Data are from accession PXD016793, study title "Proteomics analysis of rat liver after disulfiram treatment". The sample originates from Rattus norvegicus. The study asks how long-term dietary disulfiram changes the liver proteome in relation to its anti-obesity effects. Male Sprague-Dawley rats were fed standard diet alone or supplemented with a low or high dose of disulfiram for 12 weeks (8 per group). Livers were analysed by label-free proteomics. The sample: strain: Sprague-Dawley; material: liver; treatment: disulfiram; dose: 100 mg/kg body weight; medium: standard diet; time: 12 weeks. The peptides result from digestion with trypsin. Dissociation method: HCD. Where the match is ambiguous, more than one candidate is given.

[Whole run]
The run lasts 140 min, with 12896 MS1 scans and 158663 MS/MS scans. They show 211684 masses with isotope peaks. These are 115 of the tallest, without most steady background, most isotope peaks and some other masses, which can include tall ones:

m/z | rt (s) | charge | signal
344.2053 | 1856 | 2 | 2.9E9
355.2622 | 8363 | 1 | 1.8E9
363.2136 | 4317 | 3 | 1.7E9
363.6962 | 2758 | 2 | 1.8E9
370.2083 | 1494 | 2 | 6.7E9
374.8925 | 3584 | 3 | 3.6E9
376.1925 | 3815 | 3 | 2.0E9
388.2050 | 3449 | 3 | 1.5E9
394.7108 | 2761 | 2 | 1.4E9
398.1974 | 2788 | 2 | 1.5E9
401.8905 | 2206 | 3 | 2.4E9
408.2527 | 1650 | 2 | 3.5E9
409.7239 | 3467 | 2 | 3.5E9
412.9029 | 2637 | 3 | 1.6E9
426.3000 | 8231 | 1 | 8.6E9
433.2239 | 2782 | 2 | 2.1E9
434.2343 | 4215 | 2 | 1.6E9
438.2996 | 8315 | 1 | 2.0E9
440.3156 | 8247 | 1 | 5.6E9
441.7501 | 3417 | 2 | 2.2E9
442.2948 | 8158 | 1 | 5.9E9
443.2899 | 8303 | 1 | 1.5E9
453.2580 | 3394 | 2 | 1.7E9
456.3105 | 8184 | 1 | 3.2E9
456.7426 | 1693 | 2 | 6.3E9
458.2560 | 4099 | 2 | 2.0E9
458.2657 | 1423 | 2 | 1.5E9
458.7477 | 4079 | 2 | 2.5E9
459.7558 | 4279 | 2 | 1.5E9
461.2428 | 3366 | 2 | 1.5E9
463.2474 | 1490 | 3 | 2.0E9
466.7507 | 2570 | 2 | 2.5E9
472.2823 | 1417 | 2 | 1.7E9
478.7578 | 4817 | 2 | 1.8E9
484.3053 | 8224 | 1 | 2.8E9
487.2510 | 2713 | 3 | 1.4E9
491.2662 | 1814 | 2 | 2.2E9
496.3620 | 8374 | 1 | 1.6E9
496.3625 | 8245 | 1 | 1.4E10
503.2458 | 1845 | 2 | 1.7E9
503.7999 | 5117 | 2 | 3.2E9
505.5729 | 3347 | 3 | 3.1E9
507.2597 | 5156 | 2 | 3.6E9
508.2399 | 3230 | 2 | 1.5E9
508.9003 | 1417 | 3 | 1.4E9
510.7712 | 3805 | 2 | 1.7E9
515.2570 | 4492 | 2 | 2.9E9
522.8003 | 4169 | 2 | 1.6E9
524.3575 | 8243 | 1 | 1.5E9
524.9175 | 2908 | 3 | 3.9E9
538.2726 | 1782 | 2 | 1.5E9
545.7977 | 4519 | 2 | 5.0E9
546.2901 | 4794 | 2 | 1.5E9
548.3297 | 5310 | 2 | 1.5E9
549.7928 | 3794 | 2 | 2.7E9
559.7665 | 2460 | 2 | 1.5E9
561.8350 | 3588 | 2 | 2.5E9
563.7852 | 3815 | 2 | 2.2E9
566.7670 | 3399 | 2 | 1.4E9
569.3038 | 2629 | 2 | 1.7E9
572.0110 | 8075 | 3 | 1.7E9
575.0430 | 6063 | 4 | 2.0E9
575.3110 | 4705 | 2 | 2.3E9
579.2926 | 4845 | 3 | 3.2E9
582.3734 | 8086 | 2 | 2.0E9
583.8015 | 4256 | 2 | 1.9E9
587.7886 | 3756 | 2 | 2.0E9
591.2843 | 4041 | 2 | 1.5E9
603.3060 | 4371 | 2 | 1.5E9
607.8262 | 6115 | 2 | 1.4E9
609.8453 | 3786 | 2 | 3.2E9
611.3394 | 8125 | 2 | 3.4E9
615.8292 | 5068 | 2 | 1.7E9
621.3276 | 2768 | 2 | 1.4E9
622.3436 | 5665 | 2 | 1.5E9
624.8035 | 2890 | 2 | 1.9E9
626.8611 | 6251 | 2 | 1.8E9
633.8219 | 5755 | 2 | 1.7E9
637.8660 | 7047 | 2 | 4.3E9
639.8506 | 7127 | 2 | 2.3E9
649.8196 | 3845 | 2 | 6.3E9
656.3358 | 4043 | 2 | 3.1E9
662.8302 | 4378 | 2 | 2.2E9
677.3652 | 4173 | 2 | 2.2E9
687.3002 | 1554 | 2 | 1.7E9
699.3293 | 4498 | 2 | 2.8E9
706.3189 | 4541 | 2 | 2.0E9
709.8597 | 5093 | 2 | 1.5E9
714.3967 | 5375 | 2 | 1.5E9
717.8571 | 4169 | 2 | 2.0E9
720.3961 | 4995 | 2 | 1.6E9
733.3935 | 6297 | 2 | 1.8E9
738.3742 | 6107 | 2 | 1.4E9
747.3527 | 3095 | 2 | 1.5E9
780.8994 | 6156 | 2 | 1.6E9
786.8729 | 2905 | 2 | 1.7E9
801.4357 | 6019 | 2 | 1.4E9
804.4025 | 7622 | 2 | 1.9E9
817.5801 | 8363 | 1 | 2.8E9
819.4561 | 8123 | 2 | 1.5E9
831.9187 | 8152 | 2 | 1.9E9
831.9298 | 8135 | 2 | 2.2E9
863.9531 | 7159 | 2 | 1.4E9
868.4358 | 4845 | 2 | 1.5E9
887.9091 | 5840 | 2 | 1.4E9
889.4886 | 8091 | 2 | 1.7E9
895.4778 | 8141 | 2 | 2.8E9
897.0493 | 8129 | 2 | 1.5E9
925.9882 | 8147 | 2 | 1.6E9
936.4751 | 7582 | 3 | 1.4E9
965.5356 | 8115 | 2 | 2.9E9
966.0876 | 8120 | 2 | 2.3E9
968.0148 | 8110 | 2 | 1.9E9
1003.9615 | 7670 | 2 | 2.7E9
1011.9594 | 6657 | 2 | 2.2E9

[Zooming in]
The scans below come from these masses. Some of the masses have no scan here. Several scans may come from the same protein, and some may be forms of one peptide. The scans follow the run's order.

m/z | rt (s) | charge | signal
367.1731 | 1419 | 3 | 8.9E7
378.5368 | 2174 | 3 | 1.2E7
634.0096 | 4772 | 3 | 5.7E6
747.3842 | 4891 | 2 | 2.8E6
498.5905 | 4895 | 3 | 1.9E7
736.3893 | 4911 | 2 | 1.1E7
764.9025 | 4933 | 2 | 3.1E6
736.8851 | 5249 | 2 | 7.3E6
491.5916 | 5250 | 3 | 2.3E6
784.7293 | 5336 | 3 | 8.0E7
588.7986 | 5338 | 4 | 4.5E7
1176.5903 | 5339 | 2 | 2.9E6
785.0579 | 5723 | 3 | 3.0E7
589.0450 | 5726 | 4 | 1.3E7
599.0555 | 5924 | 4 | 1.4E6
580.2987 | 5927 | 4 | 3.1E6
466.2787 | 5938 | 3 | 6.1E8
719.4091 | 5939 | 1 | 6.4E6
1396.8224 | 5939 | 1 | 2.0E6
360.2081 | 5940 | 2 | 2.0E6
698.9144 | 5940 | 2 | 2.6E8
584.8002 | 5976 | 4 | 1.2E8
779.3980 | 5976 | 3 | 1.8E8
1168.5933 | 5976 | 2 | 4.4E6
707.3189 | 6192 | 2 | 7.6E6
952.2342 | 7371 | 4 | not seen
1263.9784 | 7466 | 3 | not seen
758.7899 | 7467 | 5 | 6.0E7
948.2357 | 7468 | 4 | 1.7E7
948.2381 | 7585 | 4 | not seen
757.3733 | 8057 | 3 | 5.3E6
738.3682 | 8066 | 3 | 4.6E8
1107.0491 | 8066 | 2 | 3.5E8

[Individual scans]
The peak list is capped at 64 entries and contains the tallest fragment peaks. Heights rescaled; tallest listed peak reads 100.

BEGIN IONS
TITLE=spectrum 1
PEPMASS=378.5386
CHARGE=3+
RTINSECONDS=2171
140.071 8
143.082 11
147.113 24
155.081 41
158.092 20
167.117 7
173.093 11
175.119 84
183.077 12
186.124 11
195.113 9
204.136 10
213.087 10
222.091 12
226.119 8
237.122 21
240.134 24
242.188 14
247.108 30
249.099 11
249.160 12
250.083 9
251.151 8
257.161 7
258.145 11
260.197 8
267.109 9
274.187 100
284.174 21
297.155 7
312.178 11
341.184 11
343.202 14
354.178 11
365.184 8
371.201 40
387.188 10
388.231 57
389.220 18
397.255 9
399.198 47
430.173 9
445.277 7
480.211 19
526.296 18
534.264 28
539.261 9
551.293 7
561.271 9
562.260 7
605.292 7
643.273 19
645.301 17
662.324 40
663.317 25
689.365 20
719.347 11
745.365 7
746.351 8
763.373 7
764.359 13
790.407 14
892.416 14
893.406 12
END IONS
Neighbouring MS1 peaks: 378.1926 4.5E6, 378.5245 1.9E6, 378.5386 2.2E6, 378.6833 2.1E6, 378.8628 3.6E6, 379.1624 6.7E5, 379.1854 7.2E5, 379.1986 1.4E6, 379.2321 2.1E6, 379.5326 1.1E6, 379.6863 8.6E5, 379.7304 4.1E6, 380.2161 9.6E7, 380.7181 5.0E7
Annotation:
y2	274.187
y1	175.119
y3	388.231
y5	662.324
y3-NH3	371.201
y4-NH3	534.264
y1-NH3	158.092
y5-NH3	645.301
b2	242.188
y7	892.416
y6-NH3	746.351
y4	551.293
y2-NH3	257.161
y6	763.373
y6-H2O	745.365
Best hit: LKETE(-18.01)YNVR
Chance of being right: 0.70
Runners-up: LKET(-18.01)EYNVR, 0.15
The fragments leave the site open.

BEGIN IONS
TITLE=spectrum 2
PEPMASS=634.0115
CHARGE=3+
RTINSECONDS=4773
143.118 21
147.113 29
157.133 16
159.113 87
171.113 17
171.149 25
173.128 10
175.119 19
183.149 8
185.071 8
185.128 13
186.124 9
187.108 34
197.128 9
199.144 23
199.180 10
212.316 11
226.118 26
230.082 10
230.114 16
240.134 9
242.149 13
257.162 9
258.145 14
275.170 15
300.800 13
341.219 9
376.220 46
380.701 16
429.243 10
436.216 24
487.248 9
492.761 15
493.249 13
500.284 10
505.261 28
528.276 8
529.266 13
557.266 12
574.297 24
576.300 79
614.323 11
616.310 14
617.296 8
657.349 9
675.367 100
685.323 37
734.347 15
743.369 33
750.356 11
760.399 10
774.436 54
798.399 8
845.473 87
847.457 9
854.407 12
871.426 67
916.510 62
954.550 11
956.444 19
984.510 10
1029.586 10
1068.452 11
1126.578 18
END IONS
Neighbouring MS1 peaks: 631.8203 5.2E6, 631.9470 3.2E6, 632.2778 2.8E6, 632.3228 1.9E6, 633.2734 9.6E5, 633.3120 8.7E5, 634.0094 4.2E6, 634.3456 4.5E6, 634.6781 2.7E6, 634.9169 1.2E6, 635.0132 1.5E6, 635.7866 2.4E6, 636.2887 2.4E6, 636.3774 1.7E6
Annotation:
y6	675.367
a2	159.113
y8	845.473
y5	576.300
b8	871.426
y9	916.510
y7	774.436
y3	376.220
b2	187.108
b7	743.369
y1	147.113
y4	505.261
b3-H2O	226.118
int. VV-CO	171.149
b8 2+	436.216
int. VV	199.144
int. AV-CO	143.118
b11	1126.578
int. AV	171.113
int. TQ	230.114
int. LA-CO	157.133
y2	275.170
b9 2+	492.761
y2-NH3	258.145
int. LA	185.128
int. QL	242.149
b8-NH3	854.407
b6	614.323
b4	429.243
b5	500.284
y10	1029.586
b9	984.510
int. AAVV	341.219
y4-H2O	487.248
y6-H2O	657.349
y2-H2O	257.162
b10 2+	528.276
Best hit: SVGK(+57.02)ANEQLAAVVAETQK
Chance of being right: 0.65
Runners-up: (+57.02)-SVGKANEQLAAVVAETQK, 0.05
The fragments leave the site open.

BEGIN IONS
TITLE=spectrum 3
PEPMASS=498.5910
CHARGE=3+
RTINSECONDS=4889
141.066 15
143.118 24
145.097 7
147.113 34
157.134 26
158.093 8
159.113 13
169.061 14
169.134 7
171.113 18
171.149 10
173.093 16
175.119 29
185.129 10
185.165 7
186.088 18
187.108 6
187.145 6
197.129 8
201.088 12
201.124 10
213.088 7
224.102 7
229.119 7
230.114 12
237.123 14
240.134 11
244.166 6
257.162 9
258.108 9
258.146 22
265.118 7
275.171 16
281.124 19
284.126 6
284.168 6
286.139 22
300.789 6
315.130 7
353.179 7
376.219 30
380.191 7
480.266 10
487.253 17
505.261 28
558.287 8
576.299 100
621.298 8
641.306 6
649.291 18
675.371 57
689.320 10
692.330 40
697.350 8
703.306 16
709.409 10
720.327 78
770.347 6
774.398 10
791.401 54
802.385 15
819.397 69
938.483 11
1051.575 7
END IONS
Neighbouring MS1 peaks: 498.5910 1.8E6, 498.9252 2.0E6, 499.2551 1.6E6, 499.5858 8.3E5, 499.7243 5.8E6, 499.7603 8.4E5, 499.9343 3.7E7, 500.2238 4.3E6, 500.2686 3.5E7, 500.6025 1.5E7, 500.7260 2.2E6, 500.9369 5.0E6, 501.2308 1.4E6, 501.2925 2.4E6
Annotation: -
Best hit: not identified

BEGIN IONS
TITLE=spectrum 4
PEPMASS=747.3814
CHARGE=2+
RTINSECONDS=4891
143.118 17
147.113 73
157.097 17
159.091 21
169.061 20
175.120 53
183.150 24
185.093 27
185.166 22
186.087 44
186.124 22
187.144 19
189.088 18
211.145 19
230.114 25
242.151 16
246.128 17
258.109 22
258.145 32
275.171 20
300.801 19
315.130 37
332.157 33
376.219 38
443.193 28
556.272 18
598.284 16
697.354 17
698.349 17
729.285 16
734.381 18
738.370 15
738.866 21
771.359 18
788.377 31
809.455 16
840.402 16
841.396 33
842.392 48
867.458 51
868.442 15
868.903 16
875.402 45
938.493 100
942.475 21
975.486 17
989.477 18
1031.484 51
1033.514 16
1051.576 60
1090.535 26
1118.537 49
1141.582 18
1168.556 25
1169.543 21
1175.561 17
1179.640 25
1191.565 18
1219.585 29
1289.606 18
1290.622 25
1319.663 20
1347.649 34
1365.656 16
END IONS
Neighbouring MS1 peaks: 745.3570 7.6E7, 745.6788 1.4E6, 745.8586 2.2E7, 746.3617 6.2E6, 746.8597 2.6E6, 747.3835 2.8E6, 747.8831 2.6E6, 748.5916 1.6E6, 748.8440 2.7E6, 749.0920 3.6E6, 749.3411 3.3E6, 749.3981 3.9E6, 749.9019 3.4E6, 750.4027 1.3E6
Annotation:
y9	938.493
y1	147.113
y10	1051.576
y8	867.458
b11	1118.537
b2	186.087
y3	376.219
b3	315.130
b13	1347.649
y2-NH3	258.145
b12	1219.585
b4	443.193
int. TQ	230.114
y11	1179.640
int. EQ	258.109
precursor-NH3 2+	738.866
b2-NH3	169.061
y2	275.171
a13	1319.663
b5	556.272
b7	698.349
y6	697.354
y5	598.284
int. QL	242.151
precursor-H2O 2+	738.370
Best hit: ANEQLAAVVAETQK and a sodium ion in place of a proton (+21.982 Da), position not fixed by the fragments
Chance of being right: 0.90

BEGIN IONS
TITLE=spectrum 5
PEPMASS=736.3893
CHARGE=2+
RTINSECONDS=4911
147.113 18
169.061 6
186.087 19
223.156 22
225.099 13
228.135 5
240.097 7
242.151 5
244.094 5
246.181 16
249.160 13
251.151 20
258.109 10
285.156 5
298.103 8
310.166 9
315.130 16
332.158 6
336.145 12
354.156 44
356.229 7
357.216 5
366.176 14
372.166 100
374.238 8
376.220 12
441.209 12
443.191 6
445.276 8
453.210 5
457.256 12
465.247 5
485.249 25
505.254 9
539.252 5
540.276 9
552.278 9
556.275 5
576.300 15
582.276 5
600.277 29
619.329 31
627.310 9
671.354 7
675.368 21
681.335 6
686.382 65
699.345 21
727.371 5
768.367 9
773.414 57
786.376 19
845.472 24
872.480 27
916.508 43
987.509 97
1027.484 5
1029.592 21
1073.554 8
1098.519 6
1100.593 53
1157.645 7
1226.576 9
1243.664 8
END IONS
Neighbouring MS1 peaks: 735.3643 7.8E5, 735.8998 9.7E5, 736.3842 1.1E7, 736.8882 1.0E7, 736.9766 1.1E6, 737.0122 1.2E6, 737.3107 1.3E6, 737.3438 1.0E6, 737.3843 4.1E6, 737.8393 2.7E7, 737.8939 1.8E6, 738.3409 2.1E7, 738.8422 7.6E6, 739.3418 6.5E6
Compared with scan 4, the neutral mass is about 21.98 Da lighter. The peaks in common include scan 4's b2, b3, b4, b5, y1 and y3. Moved by the same mass: that scan's y5 to 576.300, y6 to 675.368, y8 to 845.472, y9 to 916.508, y10 to 1029.592.
Annotation:
y9	916.508
y8	845.472
y6	675.368
y10	1029.592
b2	186.087
y1	147.113
b3	315.130
y5	576.300
y3	376.220
b6	627.310
b3-NH3	298.103
y11	1157.645
b2-NH3	169.061
b4	443.191
b5	556.275
b5-NH3	539.252
int. AAV	242.151
Best hit: ANEQLAAVVAETQK
Chance of being right: 0.99

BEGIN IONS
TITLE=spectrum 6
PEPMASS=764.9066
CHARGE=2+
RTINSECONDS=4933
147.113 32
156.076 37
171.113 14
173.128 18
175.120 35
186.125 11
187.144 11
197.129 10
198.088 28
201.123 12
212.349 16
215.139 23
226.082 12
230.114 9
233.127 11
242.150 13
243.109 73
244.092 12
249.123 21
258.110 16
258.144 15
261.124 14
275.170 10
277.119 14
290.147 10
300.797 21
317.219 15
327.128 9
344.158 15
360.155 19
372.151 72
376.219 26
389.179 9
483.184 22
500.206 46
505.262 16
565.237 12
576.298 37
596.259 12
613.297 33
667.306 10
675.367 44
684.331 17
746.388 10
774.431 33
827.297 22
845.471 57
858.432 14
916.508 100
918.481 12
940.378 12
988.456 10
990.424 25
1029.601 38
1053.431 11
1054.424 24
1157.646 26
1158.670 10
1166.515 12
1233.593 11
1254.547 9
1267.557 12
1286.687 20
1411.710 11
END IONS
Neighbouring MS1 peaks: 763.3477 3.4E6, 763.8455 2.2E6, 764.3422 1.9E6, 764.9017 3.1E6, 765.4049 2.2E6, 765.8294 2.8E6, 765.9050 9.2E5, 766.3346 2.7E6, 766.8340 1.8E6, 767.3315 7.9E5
Against scan 5, the neutral mass is about 57.03 Da heavier. Shared peaks include that scan's y1, y3, y5, y6, y8, y9, y10 and y11. Moved by the same mass: that scan's b5 to 613.297, b6 to 684.331.
Annotation:
y9	916.508
b2	243.109
b3	372.151
y8	845.471
b4	500.206
y6	675.367
y10	1029.601
y5	576.298
y7	774.431
b5	613.297
y1	147.113
y3	376.219
y11	1157.646
b4-NH3	483.184
y12	1286.687
b6	684.331
y4	505.262
int. EQ	258.110
a3	344.158
y2-NH3	258.144
int. AV	171.113
int. QL	242.150
b2-NH3	226.082
int. NE	244.092
b6-NH3	667.306
y2	275.170
int. TQ	230.114
Best hit: (+57.02)-ANEQLAAVVAETQK
Chance of being right: 0.50

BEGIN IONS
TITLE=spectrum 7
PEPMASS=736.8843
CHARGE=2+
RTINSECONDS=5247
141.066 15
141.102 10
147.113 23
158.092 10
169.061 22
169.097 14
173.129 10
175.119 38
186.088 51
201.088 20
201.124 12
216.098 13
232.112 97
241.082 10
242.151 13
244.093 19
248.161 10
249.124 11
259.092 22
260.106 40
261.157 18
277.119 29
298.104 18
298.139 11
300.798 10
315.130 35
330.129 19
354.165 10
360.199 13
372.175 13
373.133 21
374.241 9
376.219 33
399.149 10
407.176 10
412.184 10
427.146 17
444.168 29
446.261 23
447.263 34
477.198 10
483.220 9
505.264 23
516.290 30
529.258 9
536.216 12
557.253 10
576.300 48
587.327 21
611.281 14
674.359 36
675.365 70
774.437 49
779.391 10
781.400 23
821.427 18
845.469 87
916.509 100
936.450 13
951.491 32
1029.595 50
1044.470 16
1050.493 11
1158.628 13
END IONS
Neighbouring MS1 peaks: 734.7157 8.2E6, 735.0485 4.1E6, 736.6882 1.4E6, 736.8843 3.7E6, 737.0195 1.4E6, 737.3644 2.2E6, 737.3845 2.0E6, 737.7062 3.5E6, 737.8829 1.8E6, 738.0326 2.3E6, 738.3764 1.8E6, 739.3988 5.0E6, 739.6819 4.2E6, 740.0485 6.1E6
Compared with scan 5, the neutral mass is about 0.99 Da heavier. Shared peaks include that scan's b3, y1, y3, y5, y6, y8, y9 and y10. Moved by the same mass: that scan's b5 to 557.253, y11 to 1158.628.
Annotation:
y9	916.509
y8	845.469
y6	675.365
b2	186.088
y10	1029.595
y7	774.437
y5	576.300
b3	315.130
y3	376.219
b10-NH3	951.491
b4	444.168
y4	505.264
y1	147.113
int. EQ(+0.98)	259.092
b2-NH3	169.061
int. NEQ(+0.98)	373.133
int. AE	201.088
int. NE	244.093
b3-NH3	298.104
b4-NH3	427.146
y11	1158.628
int. EQ(+0.98)L	372.175
int. AAV	242.151
int. NE-CO	216.098
int. EQ(+0.98)-H2O	241.082
int. EQ(+0.98)L-H2O	354.165
a2	158.092
b5	557.253
a5	529.258
Best hit: ANEQ(+0.98)LAAVVAETQK
Chance of being right: 0.99

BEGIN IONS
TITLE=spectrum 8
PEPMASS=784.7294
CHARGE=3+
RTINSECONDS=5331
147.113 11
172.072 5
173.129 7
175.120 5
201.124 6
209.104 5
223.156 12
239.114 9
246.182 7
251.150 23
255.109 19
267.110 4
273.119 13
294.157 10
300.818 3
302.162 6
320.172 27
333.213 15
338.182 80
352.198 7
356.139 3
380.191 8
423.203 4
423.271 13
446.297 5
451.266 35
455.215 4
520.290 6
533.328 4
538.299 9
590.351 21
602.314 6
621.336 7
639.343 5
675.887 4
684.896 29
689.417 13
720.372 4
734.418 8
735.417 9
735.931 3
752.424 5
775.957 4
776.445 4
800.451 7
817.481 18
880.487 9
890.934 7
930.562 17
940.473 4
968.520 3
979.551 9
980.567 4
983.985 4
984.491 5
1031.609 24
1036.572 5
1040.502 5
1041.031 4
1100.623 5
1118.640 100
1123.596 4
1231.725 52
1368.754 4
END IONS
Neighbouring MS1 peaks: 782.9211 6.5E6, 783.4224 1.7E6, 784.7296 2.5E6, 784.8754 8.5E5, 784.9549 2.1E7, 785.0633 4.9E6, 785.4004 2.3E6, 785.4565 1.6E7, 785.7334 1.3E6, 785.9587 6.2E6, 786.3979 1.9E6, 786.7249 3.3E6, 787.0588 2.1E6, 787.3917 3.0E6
Annotation:
b3-H2O	255.109
b3	273.119
b10-H2O	880.487
y18 2+	890.934
y1	175.120
y20 2+ isotope	984.491
b2	172.072
y4-NH3	423.203
y19 2+	940.473
y20 2+	983.985
y10	968.520
Best hit: NGTISVVLGGDHSM(+15.99)AIGSISGHAR
Chance of being right: 0.90

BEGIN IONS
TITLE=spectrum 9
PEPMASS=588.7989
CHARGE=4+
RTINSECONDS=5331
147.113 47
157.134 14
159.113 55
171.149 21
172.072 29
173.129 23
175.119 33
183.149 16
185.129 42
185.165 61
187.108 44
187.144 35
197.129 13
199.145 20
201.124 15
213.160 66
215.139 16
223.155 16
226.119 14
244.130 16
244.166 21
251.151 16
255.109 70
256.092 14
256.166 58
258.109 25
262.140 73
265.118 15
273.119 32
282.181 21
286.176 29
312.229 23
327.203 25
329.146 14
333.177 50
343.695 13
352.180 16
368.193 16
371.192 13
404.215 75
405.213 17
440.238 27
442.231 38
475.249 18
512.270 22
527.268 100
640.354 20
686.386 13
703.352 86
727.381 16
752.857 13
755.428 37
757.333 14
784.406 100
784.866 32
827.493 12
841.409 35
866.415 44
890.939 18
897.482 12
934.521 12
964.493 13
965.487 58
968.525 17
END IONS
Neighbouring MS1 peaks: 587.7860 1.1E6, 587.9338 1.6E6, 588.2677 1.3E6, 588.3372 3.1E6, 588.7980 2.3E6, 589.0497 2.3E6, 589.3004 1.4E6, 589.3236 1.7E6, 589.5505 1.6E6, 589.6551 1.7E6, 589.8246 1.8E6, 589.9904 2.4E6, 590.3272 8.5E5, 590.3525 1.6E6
Same neutral mass as scan 8, at another charge and at about the same time. Shared peaks include that scan's b2, b3, y1, y10 and y18 2+.
Annotation:
y5	527.268
y8	784.406
y8 3+	262.140
b3-H2O	255.109
y17 2+	841.409
y1	175.119
b3	273.119
y16 2+	784.866
int. SVV	286.176
b2	172.072
y4	440.238
int. VLGG	327.203
int. VVL	312.229
y6	640.354
y18 2+	890.939
y10	968.525
y7	727.381
b4-H2O	368.193
b3-NH3	256.092
y9	897.482
Best hit: NGTISVVLGGDHSM(+15.99)AIGSISGHAR
Chance of being right: 0.99

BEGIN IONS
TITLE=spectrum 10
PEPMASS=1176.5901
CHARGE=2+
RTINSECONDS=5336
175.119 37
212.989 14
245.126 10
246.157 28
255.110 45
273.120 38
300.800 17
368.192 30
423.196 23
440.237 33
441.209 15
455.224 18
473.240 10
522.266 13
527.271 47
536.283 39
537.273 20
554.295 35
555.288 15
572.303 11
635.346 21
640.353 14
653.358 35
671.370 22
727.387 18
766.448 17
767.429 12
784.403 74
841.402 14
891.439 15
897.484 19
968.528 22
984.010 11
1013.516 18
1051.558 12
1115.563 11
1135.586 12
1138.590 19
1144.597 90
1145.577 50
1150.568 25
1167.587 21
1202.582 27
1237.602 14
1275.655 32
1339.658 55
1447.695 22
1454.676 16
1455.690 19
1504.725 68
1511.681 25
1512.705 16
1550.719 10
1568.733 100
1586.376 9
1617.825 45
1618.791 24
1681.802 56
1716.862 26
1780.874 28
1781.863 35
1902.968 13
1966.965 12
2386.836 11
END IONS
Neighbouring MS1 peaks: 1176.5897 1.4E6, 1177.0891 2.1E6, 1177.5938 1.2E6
The same neutral mass as scan 8, at another charge and at about the same time. Shared peaks include that scan's b3, y1 and y10.
Annotation:
y16	1568.733
precursor-CH4SO 2+	1144.597
y8	784.403
y16-CH4SO	1504.725
y17	1681.802
y13	1339.658
y5	527.271
b3-H2O	255.110
b3	273.120
y1	175.119
b6-H2O	554.295
y18 isotope	1781.863
b7-H2O	653.358
y4	440.237
y13-CH4SO	1275.655
b4-H2O	368.192
y18	1780.874
y2	246.157
y12	1202.582
y15	1511.681
b12	1150.568
y15-CH4SO	1447.695
y10	968.528
b7	671.370
precursor-H2O 2+	1167.587
y9	897.484
y12-CH4SO	1138.590
b15	1455.690
b5-H2O	455.224
y7	727.387
b11	1013.516
b8-H2O	766.448
y14	1454.676
b6-NH3	555.288
y17 2+	841.402
b13	1237.602
y6	640.353
y20-CH4SO	1902.968
y11-CH4SO	1051.558
y20	1966.965
b8-NH3	767.429
y20 2+	984.010
b6	572.303
y11	1115.563
b5	473.240
a3	245.126
y16-H2O	1550.719
Best hit: NGTISVVLGGDHSM(+15.99)AIGSISGHAR
Chance of being right: 0.98

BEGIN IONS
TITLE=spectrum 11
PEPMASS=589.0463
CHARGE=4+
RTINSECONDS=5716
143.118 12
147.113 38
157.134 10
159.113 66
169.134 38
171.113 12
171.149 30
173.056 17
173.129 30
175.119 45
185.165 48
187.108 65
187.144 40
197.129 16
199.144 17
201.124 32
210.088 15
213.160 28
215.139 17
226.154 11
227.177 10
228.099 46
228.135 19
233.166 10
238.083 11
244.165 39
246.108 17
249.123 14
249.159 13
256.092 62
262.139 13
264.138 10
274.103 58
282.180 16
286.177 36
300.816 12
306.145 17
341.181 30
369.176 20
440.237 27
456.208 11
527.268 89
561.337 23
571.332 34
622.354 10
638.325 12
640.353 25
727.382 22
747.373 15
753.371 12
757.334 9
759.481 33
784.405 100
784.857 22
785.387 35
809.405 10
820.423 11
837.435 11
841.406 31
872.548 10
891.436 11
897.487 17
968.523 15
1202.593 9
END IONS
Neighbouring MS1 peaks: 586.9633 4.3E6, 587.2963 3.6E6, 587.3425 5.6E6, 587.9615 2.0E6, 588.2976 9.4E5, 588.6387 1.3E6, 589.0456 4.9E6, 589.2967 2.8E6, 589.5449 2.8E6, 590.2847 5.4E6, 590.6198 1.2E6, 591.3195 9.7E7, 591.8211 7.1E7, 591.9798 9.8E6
Against scan 9, this peptide measures about 0.99 Da heavier. Recurring here: scan 9's y6, y7, y8, y8 3+, y9, y10, y16 2+ and y17 2+. Shifted by that mass: that scan's b2 to 173.056, b3 to 274.103.
Annotation:
y8	784.405
y5	527.268
b3-H2O	256.092
b3	274.103
y1	175.119
int. SVV	286.177
b16 2+	785.387
y17 2+	841.406
y4	440.237
y6	640.353
y7	727.382
y16 2+	784.857
b4-H2O	369.176
int. LGG	228.135
y9	897.487
a3	246.108
b2	173.056
y10	968.523
y8 3+	262.139
b5-H2O	456.208
y5 2+	264.138
y17-CH4SO 2+	809.405
y12	1202.593
Best hit: N(+0.98)GTISVVLGGDHSM(+15.99)AIGSISGHAR
Chance of being right: 0.95

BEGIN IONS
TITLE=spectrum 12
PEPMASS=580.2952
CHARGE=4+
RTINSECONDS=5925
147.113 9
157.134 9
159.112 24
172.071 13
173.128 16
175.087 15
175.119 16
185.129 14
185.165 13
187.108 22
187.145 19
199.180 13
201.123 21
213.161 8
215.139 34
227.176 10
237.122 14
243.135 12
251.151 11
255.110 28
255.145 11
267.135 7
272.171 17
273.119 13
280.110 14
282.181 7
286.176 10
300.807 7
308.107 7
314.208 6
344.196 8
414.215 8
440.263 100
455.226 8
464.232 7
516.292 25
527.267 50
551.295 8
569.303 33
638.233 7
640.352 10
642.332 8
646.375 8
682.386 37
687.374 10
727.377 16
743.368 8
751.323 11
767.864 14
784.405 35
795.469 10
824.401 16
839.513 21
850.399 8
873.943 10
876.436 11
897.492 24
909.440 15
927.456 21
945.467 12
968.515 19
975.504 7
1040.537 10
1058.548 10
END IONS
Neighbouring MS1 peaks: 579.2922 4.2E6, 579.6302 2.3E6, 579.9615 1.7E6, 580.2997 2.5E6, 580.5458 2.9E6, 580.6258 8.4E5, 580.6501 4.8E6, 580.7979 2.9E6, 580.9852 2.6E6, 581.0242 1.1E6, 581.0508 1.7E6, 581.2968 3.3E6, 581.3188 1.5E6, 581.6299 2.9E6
Relative to scan 10, this peptide measures about 34.01 Da lighter. Recurring here: scan 10's b3, y1, y5, y6, y7, y8, y9 and y10. Moved by the same mass, divided by the ion's charge: scan 10's y17 2+ to 824.401.
Annotation:
y5	527.267
y8	784.405
b3-H2O	255.110
y9	897.492
y10	968.515
y1	175.119
y17 2+	824.401
y7	727.377
y16 2+	767.864
b2	172.071
b3	273.119
y7 3+	243.135
int. SVV	286.176
y18 2+	873.943
y6	640.352
b5-H2O	455.226
Best hit: NGTISVVLGGD(-18.01)HSMAIGSISGHAR
Chance of being right: 0.60
Runners-up: NGTISVVLGGDHS(-18.01)MAIGSISGHAR, 0.25
The fragments leave the site open.

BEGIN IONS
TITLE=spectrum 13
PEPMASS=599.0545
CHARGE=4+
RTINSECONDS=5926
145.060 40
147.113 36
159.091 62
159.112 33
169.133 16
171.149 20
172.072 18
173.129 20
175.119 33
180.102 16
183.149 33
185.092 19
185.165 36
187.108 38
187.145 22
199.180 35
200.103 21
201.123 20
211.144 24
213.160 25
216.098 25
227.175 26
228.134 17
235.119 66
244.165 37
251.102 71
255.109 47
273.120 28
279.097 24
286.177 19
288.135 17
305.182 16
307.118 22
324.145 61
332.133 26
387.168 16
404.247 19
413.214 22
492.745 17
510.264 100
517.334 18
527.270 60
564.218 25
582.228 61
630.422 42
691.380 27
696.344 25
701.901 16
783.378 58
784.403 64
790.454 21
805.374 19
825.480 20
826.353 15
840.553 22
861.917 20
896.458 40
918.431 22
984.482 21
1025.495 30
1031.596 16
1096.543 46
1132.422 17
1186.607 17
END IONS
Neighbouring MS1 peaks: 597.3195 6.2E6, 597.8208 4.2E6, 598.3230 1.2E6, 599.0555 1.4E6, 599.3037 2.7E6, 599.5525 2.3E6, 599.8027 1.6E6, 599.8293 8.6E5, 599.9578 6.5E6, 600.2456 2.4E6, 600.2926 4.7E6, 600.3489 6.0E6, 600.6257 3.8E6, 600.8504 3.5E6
Annotation:
y8	784.403
y5	527.270
b3-H2O	255.109
y1	175.119
b3	273.120
y17 2+	861.917
y16 2+	805.374
b2	172.072
y12	1186.607
Best hit: NGTISVVLGGDH(+57.02)SMAIGSISGHAR
Chance of being right: 0.35

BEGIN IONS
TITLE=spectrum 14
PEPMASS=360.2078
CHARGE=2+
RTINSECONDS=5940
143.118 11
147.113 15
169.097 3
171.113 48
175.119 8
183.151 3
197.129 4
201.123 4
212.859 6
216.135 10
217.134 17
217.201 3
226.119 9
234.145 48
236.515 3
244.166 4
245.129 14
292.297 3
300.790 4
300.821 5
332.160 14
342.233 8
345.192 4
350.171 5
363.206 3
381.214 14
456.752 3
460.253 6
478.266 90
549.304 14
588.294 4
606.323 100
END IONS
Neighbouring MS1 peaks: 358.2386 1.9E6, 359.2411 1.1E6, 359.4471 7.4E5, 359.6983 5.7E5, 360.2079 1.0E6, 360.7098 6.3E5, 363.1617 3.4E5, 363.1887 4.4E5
Annotation:
y6	606.323
y4	478.266
b2	171.113
y2	234.145
int. PF-CO	217.134
y1	147.113
y5	549.304
int. PFS	332.160
y3	381.214
int. PF	245.129
a2	143.118
y2-H2O	216.135
int. GAP	226.119
y4-H2O	460.253
y3-H2O	363.206
int. AP	169.097
Best hit: IGAPFSK
Chance of being right: 0.99

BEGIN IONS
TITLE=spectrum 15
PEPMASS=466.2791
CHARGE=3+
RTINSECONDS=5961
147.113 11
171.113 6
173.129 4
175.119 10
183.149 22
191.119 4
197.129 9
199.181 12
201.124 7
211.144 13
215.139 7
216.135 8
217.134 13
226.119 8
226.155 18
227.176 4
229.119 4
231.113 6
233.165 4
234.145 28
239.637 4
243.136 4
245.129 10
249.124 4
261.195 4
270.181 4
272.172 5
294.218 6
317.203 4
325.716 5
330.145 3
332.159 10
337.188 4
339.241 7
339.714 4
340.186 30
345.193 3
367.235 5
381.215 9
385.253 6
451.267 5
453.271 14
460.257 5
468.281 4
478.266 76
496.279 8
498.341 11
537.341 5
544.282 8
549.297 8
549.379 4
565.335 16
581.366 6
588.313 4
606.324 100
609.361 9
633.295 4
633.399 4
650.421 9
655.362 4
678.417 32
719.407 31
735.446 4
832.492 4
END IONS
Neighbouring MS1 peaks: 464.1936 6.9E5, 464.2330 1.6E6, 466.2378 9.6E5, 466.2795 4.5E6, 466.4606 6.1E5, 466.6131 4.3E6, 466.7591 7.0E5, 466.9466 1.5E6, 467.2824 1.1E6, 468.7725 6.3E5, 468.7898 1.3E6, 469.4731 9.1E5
Against scan 14, the neutral mass is about 677.41 Da heavier. The two peak together, so the shorter may have broken off the longer in the ion source. The peaks in common include scan 14's y1, y2, y3, y4, y5 and y6.
Annotation:
y6	606.324
y4	478.266
b6	678.417
y7	719.407
int. PIE	340.186
y2	234.145
int. PI-CO	183.149
b2	226.155
b5	565.335
int. PIEI	453.271
int. PI	211.144
int. PF-CO	217.134
int. II-CO	199.181
y1	147.113
int. PFS	332.159
int. PF	245.129
y3	381.215
a6	650.421
y2-H2O	216.135
int. GAP	226.119
y5	549.297
int. KPI	339.241
int. IE-CO	215.139
int. IG	171.113
y4-H2O	460.257
a5	537.341
int. KPIE	468.281
y4 2+	239.637
int. IE	243.136
y6-H2O	588.313
b6 2+	339.714
y8	832.492
int. II	227.176
Best hit: PKPIEIIGAPFSK
Chance of being right: 0.99

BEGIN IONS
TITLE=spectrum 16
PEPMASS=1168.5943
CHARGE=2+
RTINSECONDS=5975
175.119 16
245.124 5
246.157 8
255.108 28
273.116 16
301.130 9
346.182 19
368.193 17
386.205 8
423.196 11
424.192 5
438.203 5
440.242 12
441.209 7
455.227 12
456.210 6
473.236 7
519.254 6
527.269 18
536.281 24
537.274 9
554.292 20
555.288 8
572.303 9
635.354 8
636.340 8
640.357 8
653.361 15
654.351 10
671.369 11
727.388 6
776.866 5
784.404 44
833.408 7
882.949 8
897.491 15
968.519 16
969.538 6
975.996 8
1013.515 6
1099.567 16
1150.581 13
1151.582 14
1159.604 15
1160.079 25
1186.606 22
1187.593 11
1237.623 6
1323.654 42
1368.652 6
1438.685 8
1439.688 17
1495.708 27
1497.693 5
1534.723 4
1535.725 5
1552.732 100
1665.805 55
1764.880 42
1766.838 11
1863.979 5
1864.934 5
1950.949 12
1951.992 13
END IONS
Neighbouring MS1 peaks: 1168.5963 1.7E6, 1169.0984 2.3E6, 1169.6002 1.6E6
Compared with scan 10, the neutral mass is about 15.99 Da lighter. The peaks in common include that scan's y2, y4, y5, y6, y7, y8, y9 and y10. Moved by the same mass: scan 10's b15 to 1439.688, y11 to 1099.567, y12 to 1186.606, y13 to 1323.654, y14 to 1438.685.
Annotation:
y16	1552.732
y17	1665.805
y8	784.404
y13	1323.654
y18	1764.880
b3-H2O	255.108
y15	1495.708
precursor-NH3 2+	1160.079
y12	1186.606
b6-H2O	554.292
y5	527.269
b4-H2O	368.193
b15	1439.688
y10	968.519
y11	1099.567
y1	175.119
b3	273.116
y9	897.491
b7-H2O	653.361
precursor-H2O 2+	1159.604
b12 isotope	1151.582
b12	1150.581
y4	440.242
b5-H2O	455.227
y20	1950.949
b7	671.369
b7-NH3	654.351
b6	572.303
y6	640.357
y2	246.157
b4	386.205
y14	1438.685
y20 2+	975.996
y18 2+	882.949
b6-NH3	555.288
y17 2+	833.408
b5	473.236
b13	1237.623
b5-NH3	456.210
b11	1013.515
b14	1368.652
y7	727.388
a3	245.124
y19	1863.979
b16-NH3	1535.725
y16 2+	776.866
y16-H2O	1534.723
Best hit: NGTISVVLGGDHSMAIGSISGHAR
Chance of being right: 0.99

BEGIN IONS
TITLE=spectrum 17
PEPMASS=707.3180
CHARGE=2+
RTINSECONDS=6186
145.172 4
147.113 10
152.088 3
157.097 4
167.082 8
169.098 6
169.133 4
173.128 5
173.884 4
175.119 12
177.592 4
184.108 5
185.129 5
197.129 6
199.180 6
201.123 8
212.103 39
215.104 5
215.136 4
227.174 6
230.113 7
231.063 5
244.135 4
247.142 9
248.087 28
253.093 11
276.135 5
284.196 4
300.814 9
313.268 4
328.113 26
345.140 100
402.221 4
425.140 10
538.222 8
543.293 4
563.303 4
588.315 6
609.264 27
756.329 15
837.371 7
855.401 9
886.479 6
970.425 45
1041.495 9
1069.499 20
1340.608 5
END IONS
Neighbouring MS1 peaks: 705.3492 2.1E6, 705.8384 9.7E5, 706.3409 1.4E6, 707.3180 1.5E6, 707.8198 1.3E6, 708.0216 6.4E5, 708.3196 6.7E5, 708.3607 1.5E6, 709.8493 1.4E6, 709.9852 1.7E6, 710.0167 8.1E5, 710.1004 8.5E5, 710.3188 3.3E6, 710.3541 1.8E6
Annotation:
y3	345.140
b9	970.425
int. PN	212.103
y2	248.087
b6	609.264
y3-NH3	328.113
b10	1069.499
b7	756.329
b2	253.093
b4	425.140
int. FV	247.142
a10	1041.495
b8	855.401
b5	538.222
int. VP	197.129
int. PN-CO	184.108
int. VD	215.104
y2-NH3	231.063
int. LA	185.129
int. VP-CO	169.133
Best hit: DHGDLAFVDVPND
Chance of being right: 0.99

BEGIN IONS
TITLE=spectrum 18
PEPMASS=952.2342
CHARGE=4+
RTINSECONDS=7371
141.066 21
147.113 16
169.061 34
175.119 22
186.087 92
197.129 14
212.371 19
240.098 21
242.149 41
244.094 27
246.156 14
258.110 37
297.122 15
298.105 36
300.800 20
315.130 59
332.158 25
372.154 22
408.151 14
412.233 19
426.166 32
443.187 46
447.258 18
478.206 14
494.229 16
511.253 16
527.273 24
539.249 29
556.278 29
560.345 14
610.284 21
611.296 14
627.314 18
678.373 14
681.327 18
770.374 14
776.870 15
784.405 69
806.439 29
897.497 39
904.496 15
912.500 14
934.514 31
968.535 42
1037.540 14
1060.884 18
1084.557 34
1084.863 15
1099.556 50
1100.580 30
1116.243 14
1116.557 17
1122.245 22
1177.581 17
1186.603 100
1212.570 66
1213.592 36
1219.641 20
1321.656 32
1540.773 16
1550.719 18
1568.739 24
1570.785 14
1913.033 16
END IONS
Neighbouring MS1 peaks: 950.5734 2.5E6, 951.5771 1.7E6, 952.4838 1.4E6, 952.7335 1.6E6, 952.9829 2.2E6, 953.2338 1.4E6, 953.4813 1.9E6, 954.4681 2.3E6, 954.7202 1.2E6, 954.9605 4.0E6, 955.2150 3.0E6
Against scan 11, this peptide measures about 1452.75 Da heavier. The peaks in common include that scan's y1, y5, y8, y9 and y10.
Annotation:
b2	186.087
y8	784.405
b3	315.130
b4	443.187
y10	968.535
int. QL	242.149
y9	897.497
int. EQ	258.110
b3-NH3	298.105
b2-NH3	169.061
b4-NH3	426.166
y13-H2O	1321.656
b5	556.278
b5-NH3	539.249
int. NE	244.094
y16	1568.739
y5	527.273
y1	175.119
int. NEQ	372.154
b6-NH3	610.284
int. EQ-H2O	240.098
y16-H2O	1550.719
b6	627.314
b7-NH3	681.327
b3-H2O	297.122
y2	246.156
Best hit: ANEQLAAVVAETQKN(+0.98)GTISVVLGGDHSM(+15.99)AIGSISGHAR
Chance of being right: 0.80

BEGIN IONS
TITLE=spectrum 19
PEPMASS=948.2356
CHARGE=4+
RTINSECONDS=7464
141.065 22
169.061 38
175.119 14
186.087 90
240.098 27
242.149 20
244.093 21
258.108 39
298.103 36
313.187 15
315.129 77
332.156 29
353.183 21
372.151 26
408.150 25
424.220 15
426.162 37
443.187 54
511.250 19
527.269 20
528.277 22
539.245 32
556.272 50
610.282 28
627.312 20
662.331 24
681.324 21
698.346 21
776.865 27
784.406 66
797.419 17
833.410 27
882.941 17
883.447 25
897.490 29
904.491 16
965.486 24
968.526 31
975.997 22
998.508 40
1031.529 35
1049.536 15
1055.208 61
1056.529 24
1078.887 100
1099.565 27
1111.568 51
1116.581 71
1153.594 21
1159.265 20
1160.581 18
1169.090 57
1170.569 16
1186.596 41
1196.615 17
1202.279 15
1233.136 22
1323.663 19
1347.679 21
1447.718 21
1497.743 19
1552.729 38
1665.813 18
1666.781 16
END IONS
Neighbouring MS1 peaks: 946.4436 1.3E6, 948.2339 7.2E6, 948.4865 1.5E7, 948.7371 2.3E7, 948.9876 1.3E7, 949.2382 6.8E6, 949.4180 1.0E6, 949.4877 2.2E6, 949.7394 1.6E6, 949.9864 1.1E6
Compared with scan 11, the neutral mass is about 1436.76 Da heavier. Shared peaks include that scan's y1, y5, y8, y9 and y10.
Annotation:
y33 3+	1078.887
b2	186.087
b3	315.129
y34 3+	1116.581
y8	784.406
y32 3+	1055.208
y24 2+	1169.090
b4	443.187
y23 2+	1111.568
b5	556.272
y12	1186.596
y30 3+	998.508
int. EQ	258.108
b2-NH3	169.061
y16	1552.729
b4-NH3	426.162
b3-NH3	298.103
y31 3+	1031.529
b5-NH3	539.245
y10	968.526
y9	897.490
b6-NH3	610.282
y17 2+	833.410
y11	1099.565
y16 2+	776.865
int. EQ-H2O	240.098
int. NEQ	372.151
y18 2+ isotope	883.447
y13 2+	662.331
y29 3+	965.486
y25 2+	1233.136
y20 2+	975.997
a5	528.277
int. NE	244.093
b7	698.346
b7-NH3	681.324
y27 2+	1347.679
y29 2+	1447.718
y35 3+	1159.265
int. QL	242.149
y5	527.269
b6	627.312
y13	1323.663
y17	1665.813
y24-NH3 2+	1160.581
b8	797.419
y18 2+	882.941
y36 3+	1202.279
int. QLA	313.187
y1	175.119
Best hit: ANEQLAAVVAETQKN(+0.98)GTISVVLGGDHSMAIGSISGHAR
Chance of being right: 0.95

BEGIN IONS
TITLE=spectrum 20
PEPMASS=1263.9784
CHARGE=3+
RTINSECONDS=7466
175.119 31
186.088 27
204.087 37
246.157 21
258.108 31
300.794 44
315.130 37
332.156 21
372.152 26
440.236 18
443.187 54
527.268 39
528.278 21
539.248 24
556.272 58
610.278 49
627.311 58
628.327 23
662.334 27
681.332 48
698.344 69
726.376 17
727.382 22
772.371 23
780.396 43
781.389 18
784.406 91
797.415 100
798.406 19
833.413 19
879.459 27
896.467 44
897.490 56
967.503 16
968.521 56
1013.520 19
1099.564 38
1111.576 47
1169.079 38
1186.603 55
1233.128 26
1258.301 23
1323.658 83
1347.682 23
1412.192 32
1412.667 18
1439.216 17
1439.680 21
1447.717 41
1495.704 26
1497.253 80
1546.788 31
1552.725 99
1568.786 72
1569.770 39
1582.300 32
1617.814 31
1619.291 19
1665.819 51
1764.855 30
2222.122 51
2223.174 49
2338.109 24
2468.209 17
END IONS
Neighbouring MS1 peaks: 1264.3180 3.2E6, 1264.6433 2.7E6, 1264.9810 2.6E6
Same neutral mass as scan 19, at another charge and at about the same time. Recurring here: scan 19's y16, y17, y17 2+, y23 2+, y24 2+, y25 2+, y27 2+ and y29 2+.
Annotation:
b8	797.415
y16	1552.725
y8	784.406
y13	1323.658
y30 2+	1497.253
b15	1568.786
b7	698.344
b5	556.272
b6	627.311
y10	968.521
y9	897.490
y12	1186.603
b4	443.187
y23	2222.122
y17	1665.819
b6-NH3	610.278
b7-NH3	681.332
y23 2+	1111.576
b9	896.467
b8-NH3	780.396
y29 2+	1447.717
y5	527.268
y11	1099.564
y24 2+	1169.079
b3	315.130
y32 2+	1582.300
y28 2+	1412.192
int. EQ	258.108
y1	175.119
y33 2+	1617.814
y31 2+	1546.788
y18	1764.855
b9-NH3	879.459
y13 2+	662.334
b2	186.088
y15	1495.704
y25 2+	1233.128
int. NEQ	372.152
b5-NH3	539.248
y27 2+	1347.682
precursor-NH3 3+	1258.301
y7	727.382
y2	246.157
a5	528.278
y17 2+	833.413
b20 2+	1013.520
y4	440.236
y29-NH3 2+	1439.216
b10	967.503
Best hit: ANEQLAAVVAETQKN(+0.98)GTISVVLGGDHSMAIGSISGHAR
Chance of being right: 0.98

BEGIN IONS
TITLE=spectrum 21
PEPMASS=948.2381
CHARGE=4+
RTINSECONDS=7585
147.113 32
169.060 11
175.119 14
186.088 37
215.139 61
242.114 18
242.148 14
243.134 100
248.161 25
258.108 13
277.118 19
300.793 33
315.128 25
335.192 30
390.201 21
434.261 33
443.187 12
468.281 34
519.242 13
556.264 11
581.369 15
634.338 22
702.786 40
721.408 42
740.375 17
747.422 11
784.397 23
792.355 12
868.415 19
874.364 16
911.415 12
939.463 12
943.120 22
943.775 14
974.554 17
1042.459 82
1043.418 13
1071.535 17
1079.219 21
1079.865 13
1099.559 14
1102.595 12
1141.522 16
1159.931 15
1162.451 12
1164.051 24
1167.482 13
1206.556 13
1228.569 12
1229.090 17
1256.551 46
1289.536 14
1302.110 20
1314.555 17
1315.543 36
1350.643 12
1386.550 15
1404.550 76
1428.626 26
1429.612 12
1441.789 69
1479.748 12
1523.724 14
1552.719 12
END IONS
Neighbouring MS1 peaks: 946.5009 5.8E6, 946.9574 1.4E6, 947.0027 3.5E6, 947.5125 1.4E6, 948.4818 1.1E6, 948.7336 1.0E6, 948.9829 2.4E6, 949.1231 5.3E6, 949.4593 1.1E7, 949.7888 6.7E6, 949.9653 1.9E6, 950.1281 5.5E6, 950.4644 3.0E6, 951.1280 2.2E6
Annotation:
y7 3+	243.134
b2	186.088
b3	315.128
y8	784.397
y11	1099.559
b31-NH3 2+	1523.724
y1	175.119
y16	1552.719
b4	443.187
b2-NH3	169.060
b5	556.264
Best hit: ANEQLAAVVAETQKN(+0.98)GTISVVLGGDHSMAIGSISGHAR
Chance of being right: 0.40
Runners-up: ANEQLAAVVAETQKNGTISVVLGGDHSMAIGSISGHAR as its M+1 isotope, 0.20
The 1 Da shift has two readings: isotope or deamidation.

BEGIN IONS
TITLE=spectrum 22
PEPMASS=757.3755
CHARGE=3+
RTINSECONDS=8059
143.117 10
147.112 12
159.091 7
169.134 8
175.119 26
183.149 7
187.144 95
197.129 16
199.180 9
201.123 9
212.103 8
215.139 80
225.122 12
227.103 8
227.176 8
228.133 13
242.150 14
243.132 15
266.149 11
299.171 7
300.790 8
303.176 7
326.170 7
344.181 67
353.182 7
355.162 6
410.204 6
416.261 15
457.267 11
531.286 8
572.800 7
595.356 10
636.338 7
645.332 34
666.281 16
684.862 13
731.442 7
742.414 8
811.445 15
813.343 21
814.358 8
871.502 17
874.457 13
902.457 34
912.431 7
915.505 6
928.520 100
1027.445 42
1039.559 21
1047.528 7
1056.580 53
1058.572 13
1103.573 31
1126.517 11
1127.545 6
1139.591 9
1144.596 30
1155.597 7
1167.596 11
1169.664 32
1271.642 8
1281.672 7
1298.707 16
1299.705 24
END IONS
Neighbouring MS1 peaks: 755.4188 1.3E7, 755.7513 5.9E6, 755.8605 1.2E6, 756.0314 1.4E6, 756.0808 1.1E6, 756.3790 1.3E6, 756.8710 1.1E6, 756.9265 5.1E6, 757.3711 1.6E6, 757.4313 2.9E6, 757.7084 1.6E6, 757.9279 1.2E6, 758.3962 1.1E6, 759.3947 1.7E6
Annotation:
b9	1027.445
y10	1144.596
b7	813.343
b6	666.281
y1	147.112
b10	1126.517
y6	731.442
y10 2+	572.800
Best hit: DH(+57.02)GDLAFVDVPNDSPFQIVK
Chance of being right: 0.35

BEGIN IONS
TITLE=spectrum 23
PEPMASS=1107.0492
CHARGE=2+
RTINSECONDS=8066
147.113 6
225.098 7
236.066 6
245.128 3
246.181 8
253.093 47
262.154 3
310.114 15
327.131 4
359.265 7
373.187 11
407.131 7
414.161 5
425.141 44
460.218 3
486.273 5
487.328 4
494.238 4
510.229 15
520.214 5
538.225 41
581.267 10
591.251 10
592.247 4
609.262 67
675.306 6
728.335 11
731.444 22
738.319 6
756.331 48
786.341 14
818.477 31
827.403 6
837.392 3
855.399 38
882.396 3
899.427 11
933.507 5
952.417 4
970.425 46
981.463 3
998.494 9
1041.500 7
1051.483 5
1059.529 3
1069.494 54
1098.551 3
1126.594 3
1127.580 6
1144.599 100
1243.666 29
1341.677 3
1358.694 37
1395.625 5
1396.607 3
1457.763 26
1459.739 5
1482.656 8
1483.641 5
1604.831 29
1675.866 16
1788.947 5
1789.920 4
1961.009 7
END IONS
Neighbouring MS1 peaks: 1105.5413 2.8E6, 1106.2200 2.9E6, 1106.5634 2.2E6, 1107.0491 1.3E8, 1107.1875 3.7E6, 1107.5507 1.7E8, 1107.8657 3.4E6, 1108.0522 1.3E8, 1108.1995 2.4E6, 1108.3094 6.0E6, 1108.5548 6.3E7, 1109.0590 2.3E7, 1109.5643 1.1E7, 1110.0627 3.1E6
Compared with scan 17, this peptide measures about 799.46 Da heavier. Recurring here: that scan's b2, b4, b5, b6, b7, b8, b9 and b10. Shifted by that mass: scan 17's y3 to 1144.599 (y10 here).
Annotation:
y10	1144.599
b6	609.262
b10	1069.494
b7	756.331
b2	253.093
b9	970.425
b4	425.141
b5	538.225
b8	855.399
y12	1358.694
y7	818.477
y14	1604.831
y11	1243.666
y13	1457.763
y6	731.444
y15	1675.866
b3	310.114
a5	510.229
a7	728.335
int. PFQ	373.187
a6	581.267
b6-H2O	591.251
y2	246.181
b14	1482.656
a10	1041.500
y18	1961.009
a2	225.098
y3	359.265
b4-H2O	407.131
y10-NH3	1127.580
y1	147.113
b7-H2O	738.319
a8	827.403
int. PNDS	414.161
b10-H2O	1051.483
b13	1395.625
y8	933.507
y16	1788.947
int. PFQI	486.273
b5-H2O	520.214
y4	487.328
b9-H2O	952.417
int. PND	327.131
int. PF	245.128
y10-H2O	1126.594
int. SPFQ	460.218
y12-NH3	1341.677
b8-H2O	837.392
Best hit: DHGDLAFVDVPNDSPFQIVK
Chance of being right: 0.99

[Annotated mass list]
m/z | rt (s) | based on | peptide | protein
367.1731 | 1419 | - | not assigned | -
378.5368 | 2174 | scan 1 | LKETE(-18.01)YNVR (site uncertain) | Arg1
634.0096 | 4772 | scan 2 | SVGK(+57.02)ANEQLAAVVAETQK (uncertain) | Arg1, if the peptide is right
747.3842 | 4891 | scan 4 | ANEQLAAVVAETQK + a sodium ion in place of a proton (+21.982 Da) (site open) | Arg1
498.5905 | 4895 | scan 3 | not assigned | -
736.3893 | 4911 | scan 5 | ANEQLAAVVAETQK | Arg1
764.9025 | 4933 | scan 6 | (+57.02)-ANEQLAAVVAETQK (uncertain) | Arg1, if the peptide is right
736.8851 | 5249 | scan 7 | ANEQ(+0.98)LAAVVAETQK | Arg1
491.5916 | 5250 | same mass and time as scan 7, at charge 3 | ANEQ(+0.98)LAAVVAETQK | Arg1
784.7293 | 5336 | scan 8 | NGTISVVLGGDHSM(+15.99)AIGSISGHAR | Arg1
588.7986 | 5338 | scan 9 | NGTISVVLGGDHSM(+15.99)AIGSISGHAR | Arg1
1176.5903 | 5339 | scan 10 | NGTISVVLGGDHSM(+15.99)AIGSISGHAR | Arg1
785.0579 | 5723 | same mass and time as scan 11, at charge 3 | N(+0.98)GTISVVLGGDHSM(+15.99)AIGSISGHAR | Arg1
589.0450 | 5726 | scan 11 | N(+0.98)GTISVVLGGDHSM(+15.99)AIGSISGHAR | Arg1
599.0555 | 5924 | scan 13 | NGTISVVLGGDH(+57.02)SMAIGSISGHAR (only a guess) | Arg1, if the peptide is right
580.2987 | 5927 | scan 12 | NGTISVVLGGD(-18.01)HSMAIGSISGHAR (site uncertain) | Arg1
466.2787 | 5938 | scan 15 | PKPIEIIGAPFSK | Arg1
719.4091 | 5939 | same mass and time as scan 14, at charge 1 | IGAPFSK | Arg1
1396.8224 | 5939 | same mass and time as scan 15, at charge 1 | PKPIEIIGAPFSK | Arg1
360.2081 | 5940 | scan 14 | IGAPFSK | Arg1
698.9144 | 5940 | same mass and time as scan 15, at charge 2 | PKPIEIIGAPFSK | Arg1
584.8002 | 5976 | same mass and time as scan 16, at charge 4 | NGTISVVLGGDHSMAIGSISGHAR | Arg1
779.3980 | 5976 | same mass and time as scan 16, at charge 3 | NGTISVVLGGDHSMAIGSISGHAR | Arg1
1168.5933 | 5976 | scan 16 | NGTISVVLGGDHSMAIGSISGHAR | Arg1
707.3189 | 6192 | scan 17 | DHGDLAFVDVPND | Arg1
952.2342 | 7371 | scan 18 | ANEQLAAVVAETQKN(+0.98)GTISVVLGGDHSM(+15.99)AIGSISGHAR (uncertain) | Arg1, if the peptide is right
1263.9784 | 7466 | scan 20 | ANEQLAAVVAETQKN(+0.98)GTISVVLGGDHSMAIGSISGHAR | Arg1
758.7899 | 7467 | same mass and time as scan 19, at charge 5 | ANEQLAAVVAETQKN(+0.98)GTISVVLGGDHSMAIGSISGHAR | Arg1
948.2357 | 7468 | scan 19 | ANEQLAAVVAETQKN(+0.98)GTISVVLGGDHSMAIGSISGHAR | Arg1
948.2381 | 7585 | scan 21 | ANEQLAAVVAETQKN(+0.98)GTISVVLGGDHSMAIGSISGHAR (only a guess) | Arg1, if the peptide is right
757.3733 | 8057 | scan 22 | DH(+57.02)GDLAFVDVPNDSPFQIVK (only a guess) | Arg1, if the peptide is right
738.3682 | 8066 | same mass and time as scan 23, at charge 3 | DHGDLAFVDVPNDSPFQIVK | Arg1
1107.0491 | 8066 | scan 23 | DHGDLAFVDVPNDSPFQIVK | Arg1

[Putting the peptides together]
- Scans 1, 4, 5, 7, 8, 9, 10, 11, 12, 14, 15, 16, 17, 19, 20 and 23: 8 peptides of Arginase-1 (Arg1, P07824). These scans cover residues 5-17, 40-68 and 76-113 of its 323 residues. Scans 2, 6, 13, 18, 21 and 22 may belong here too.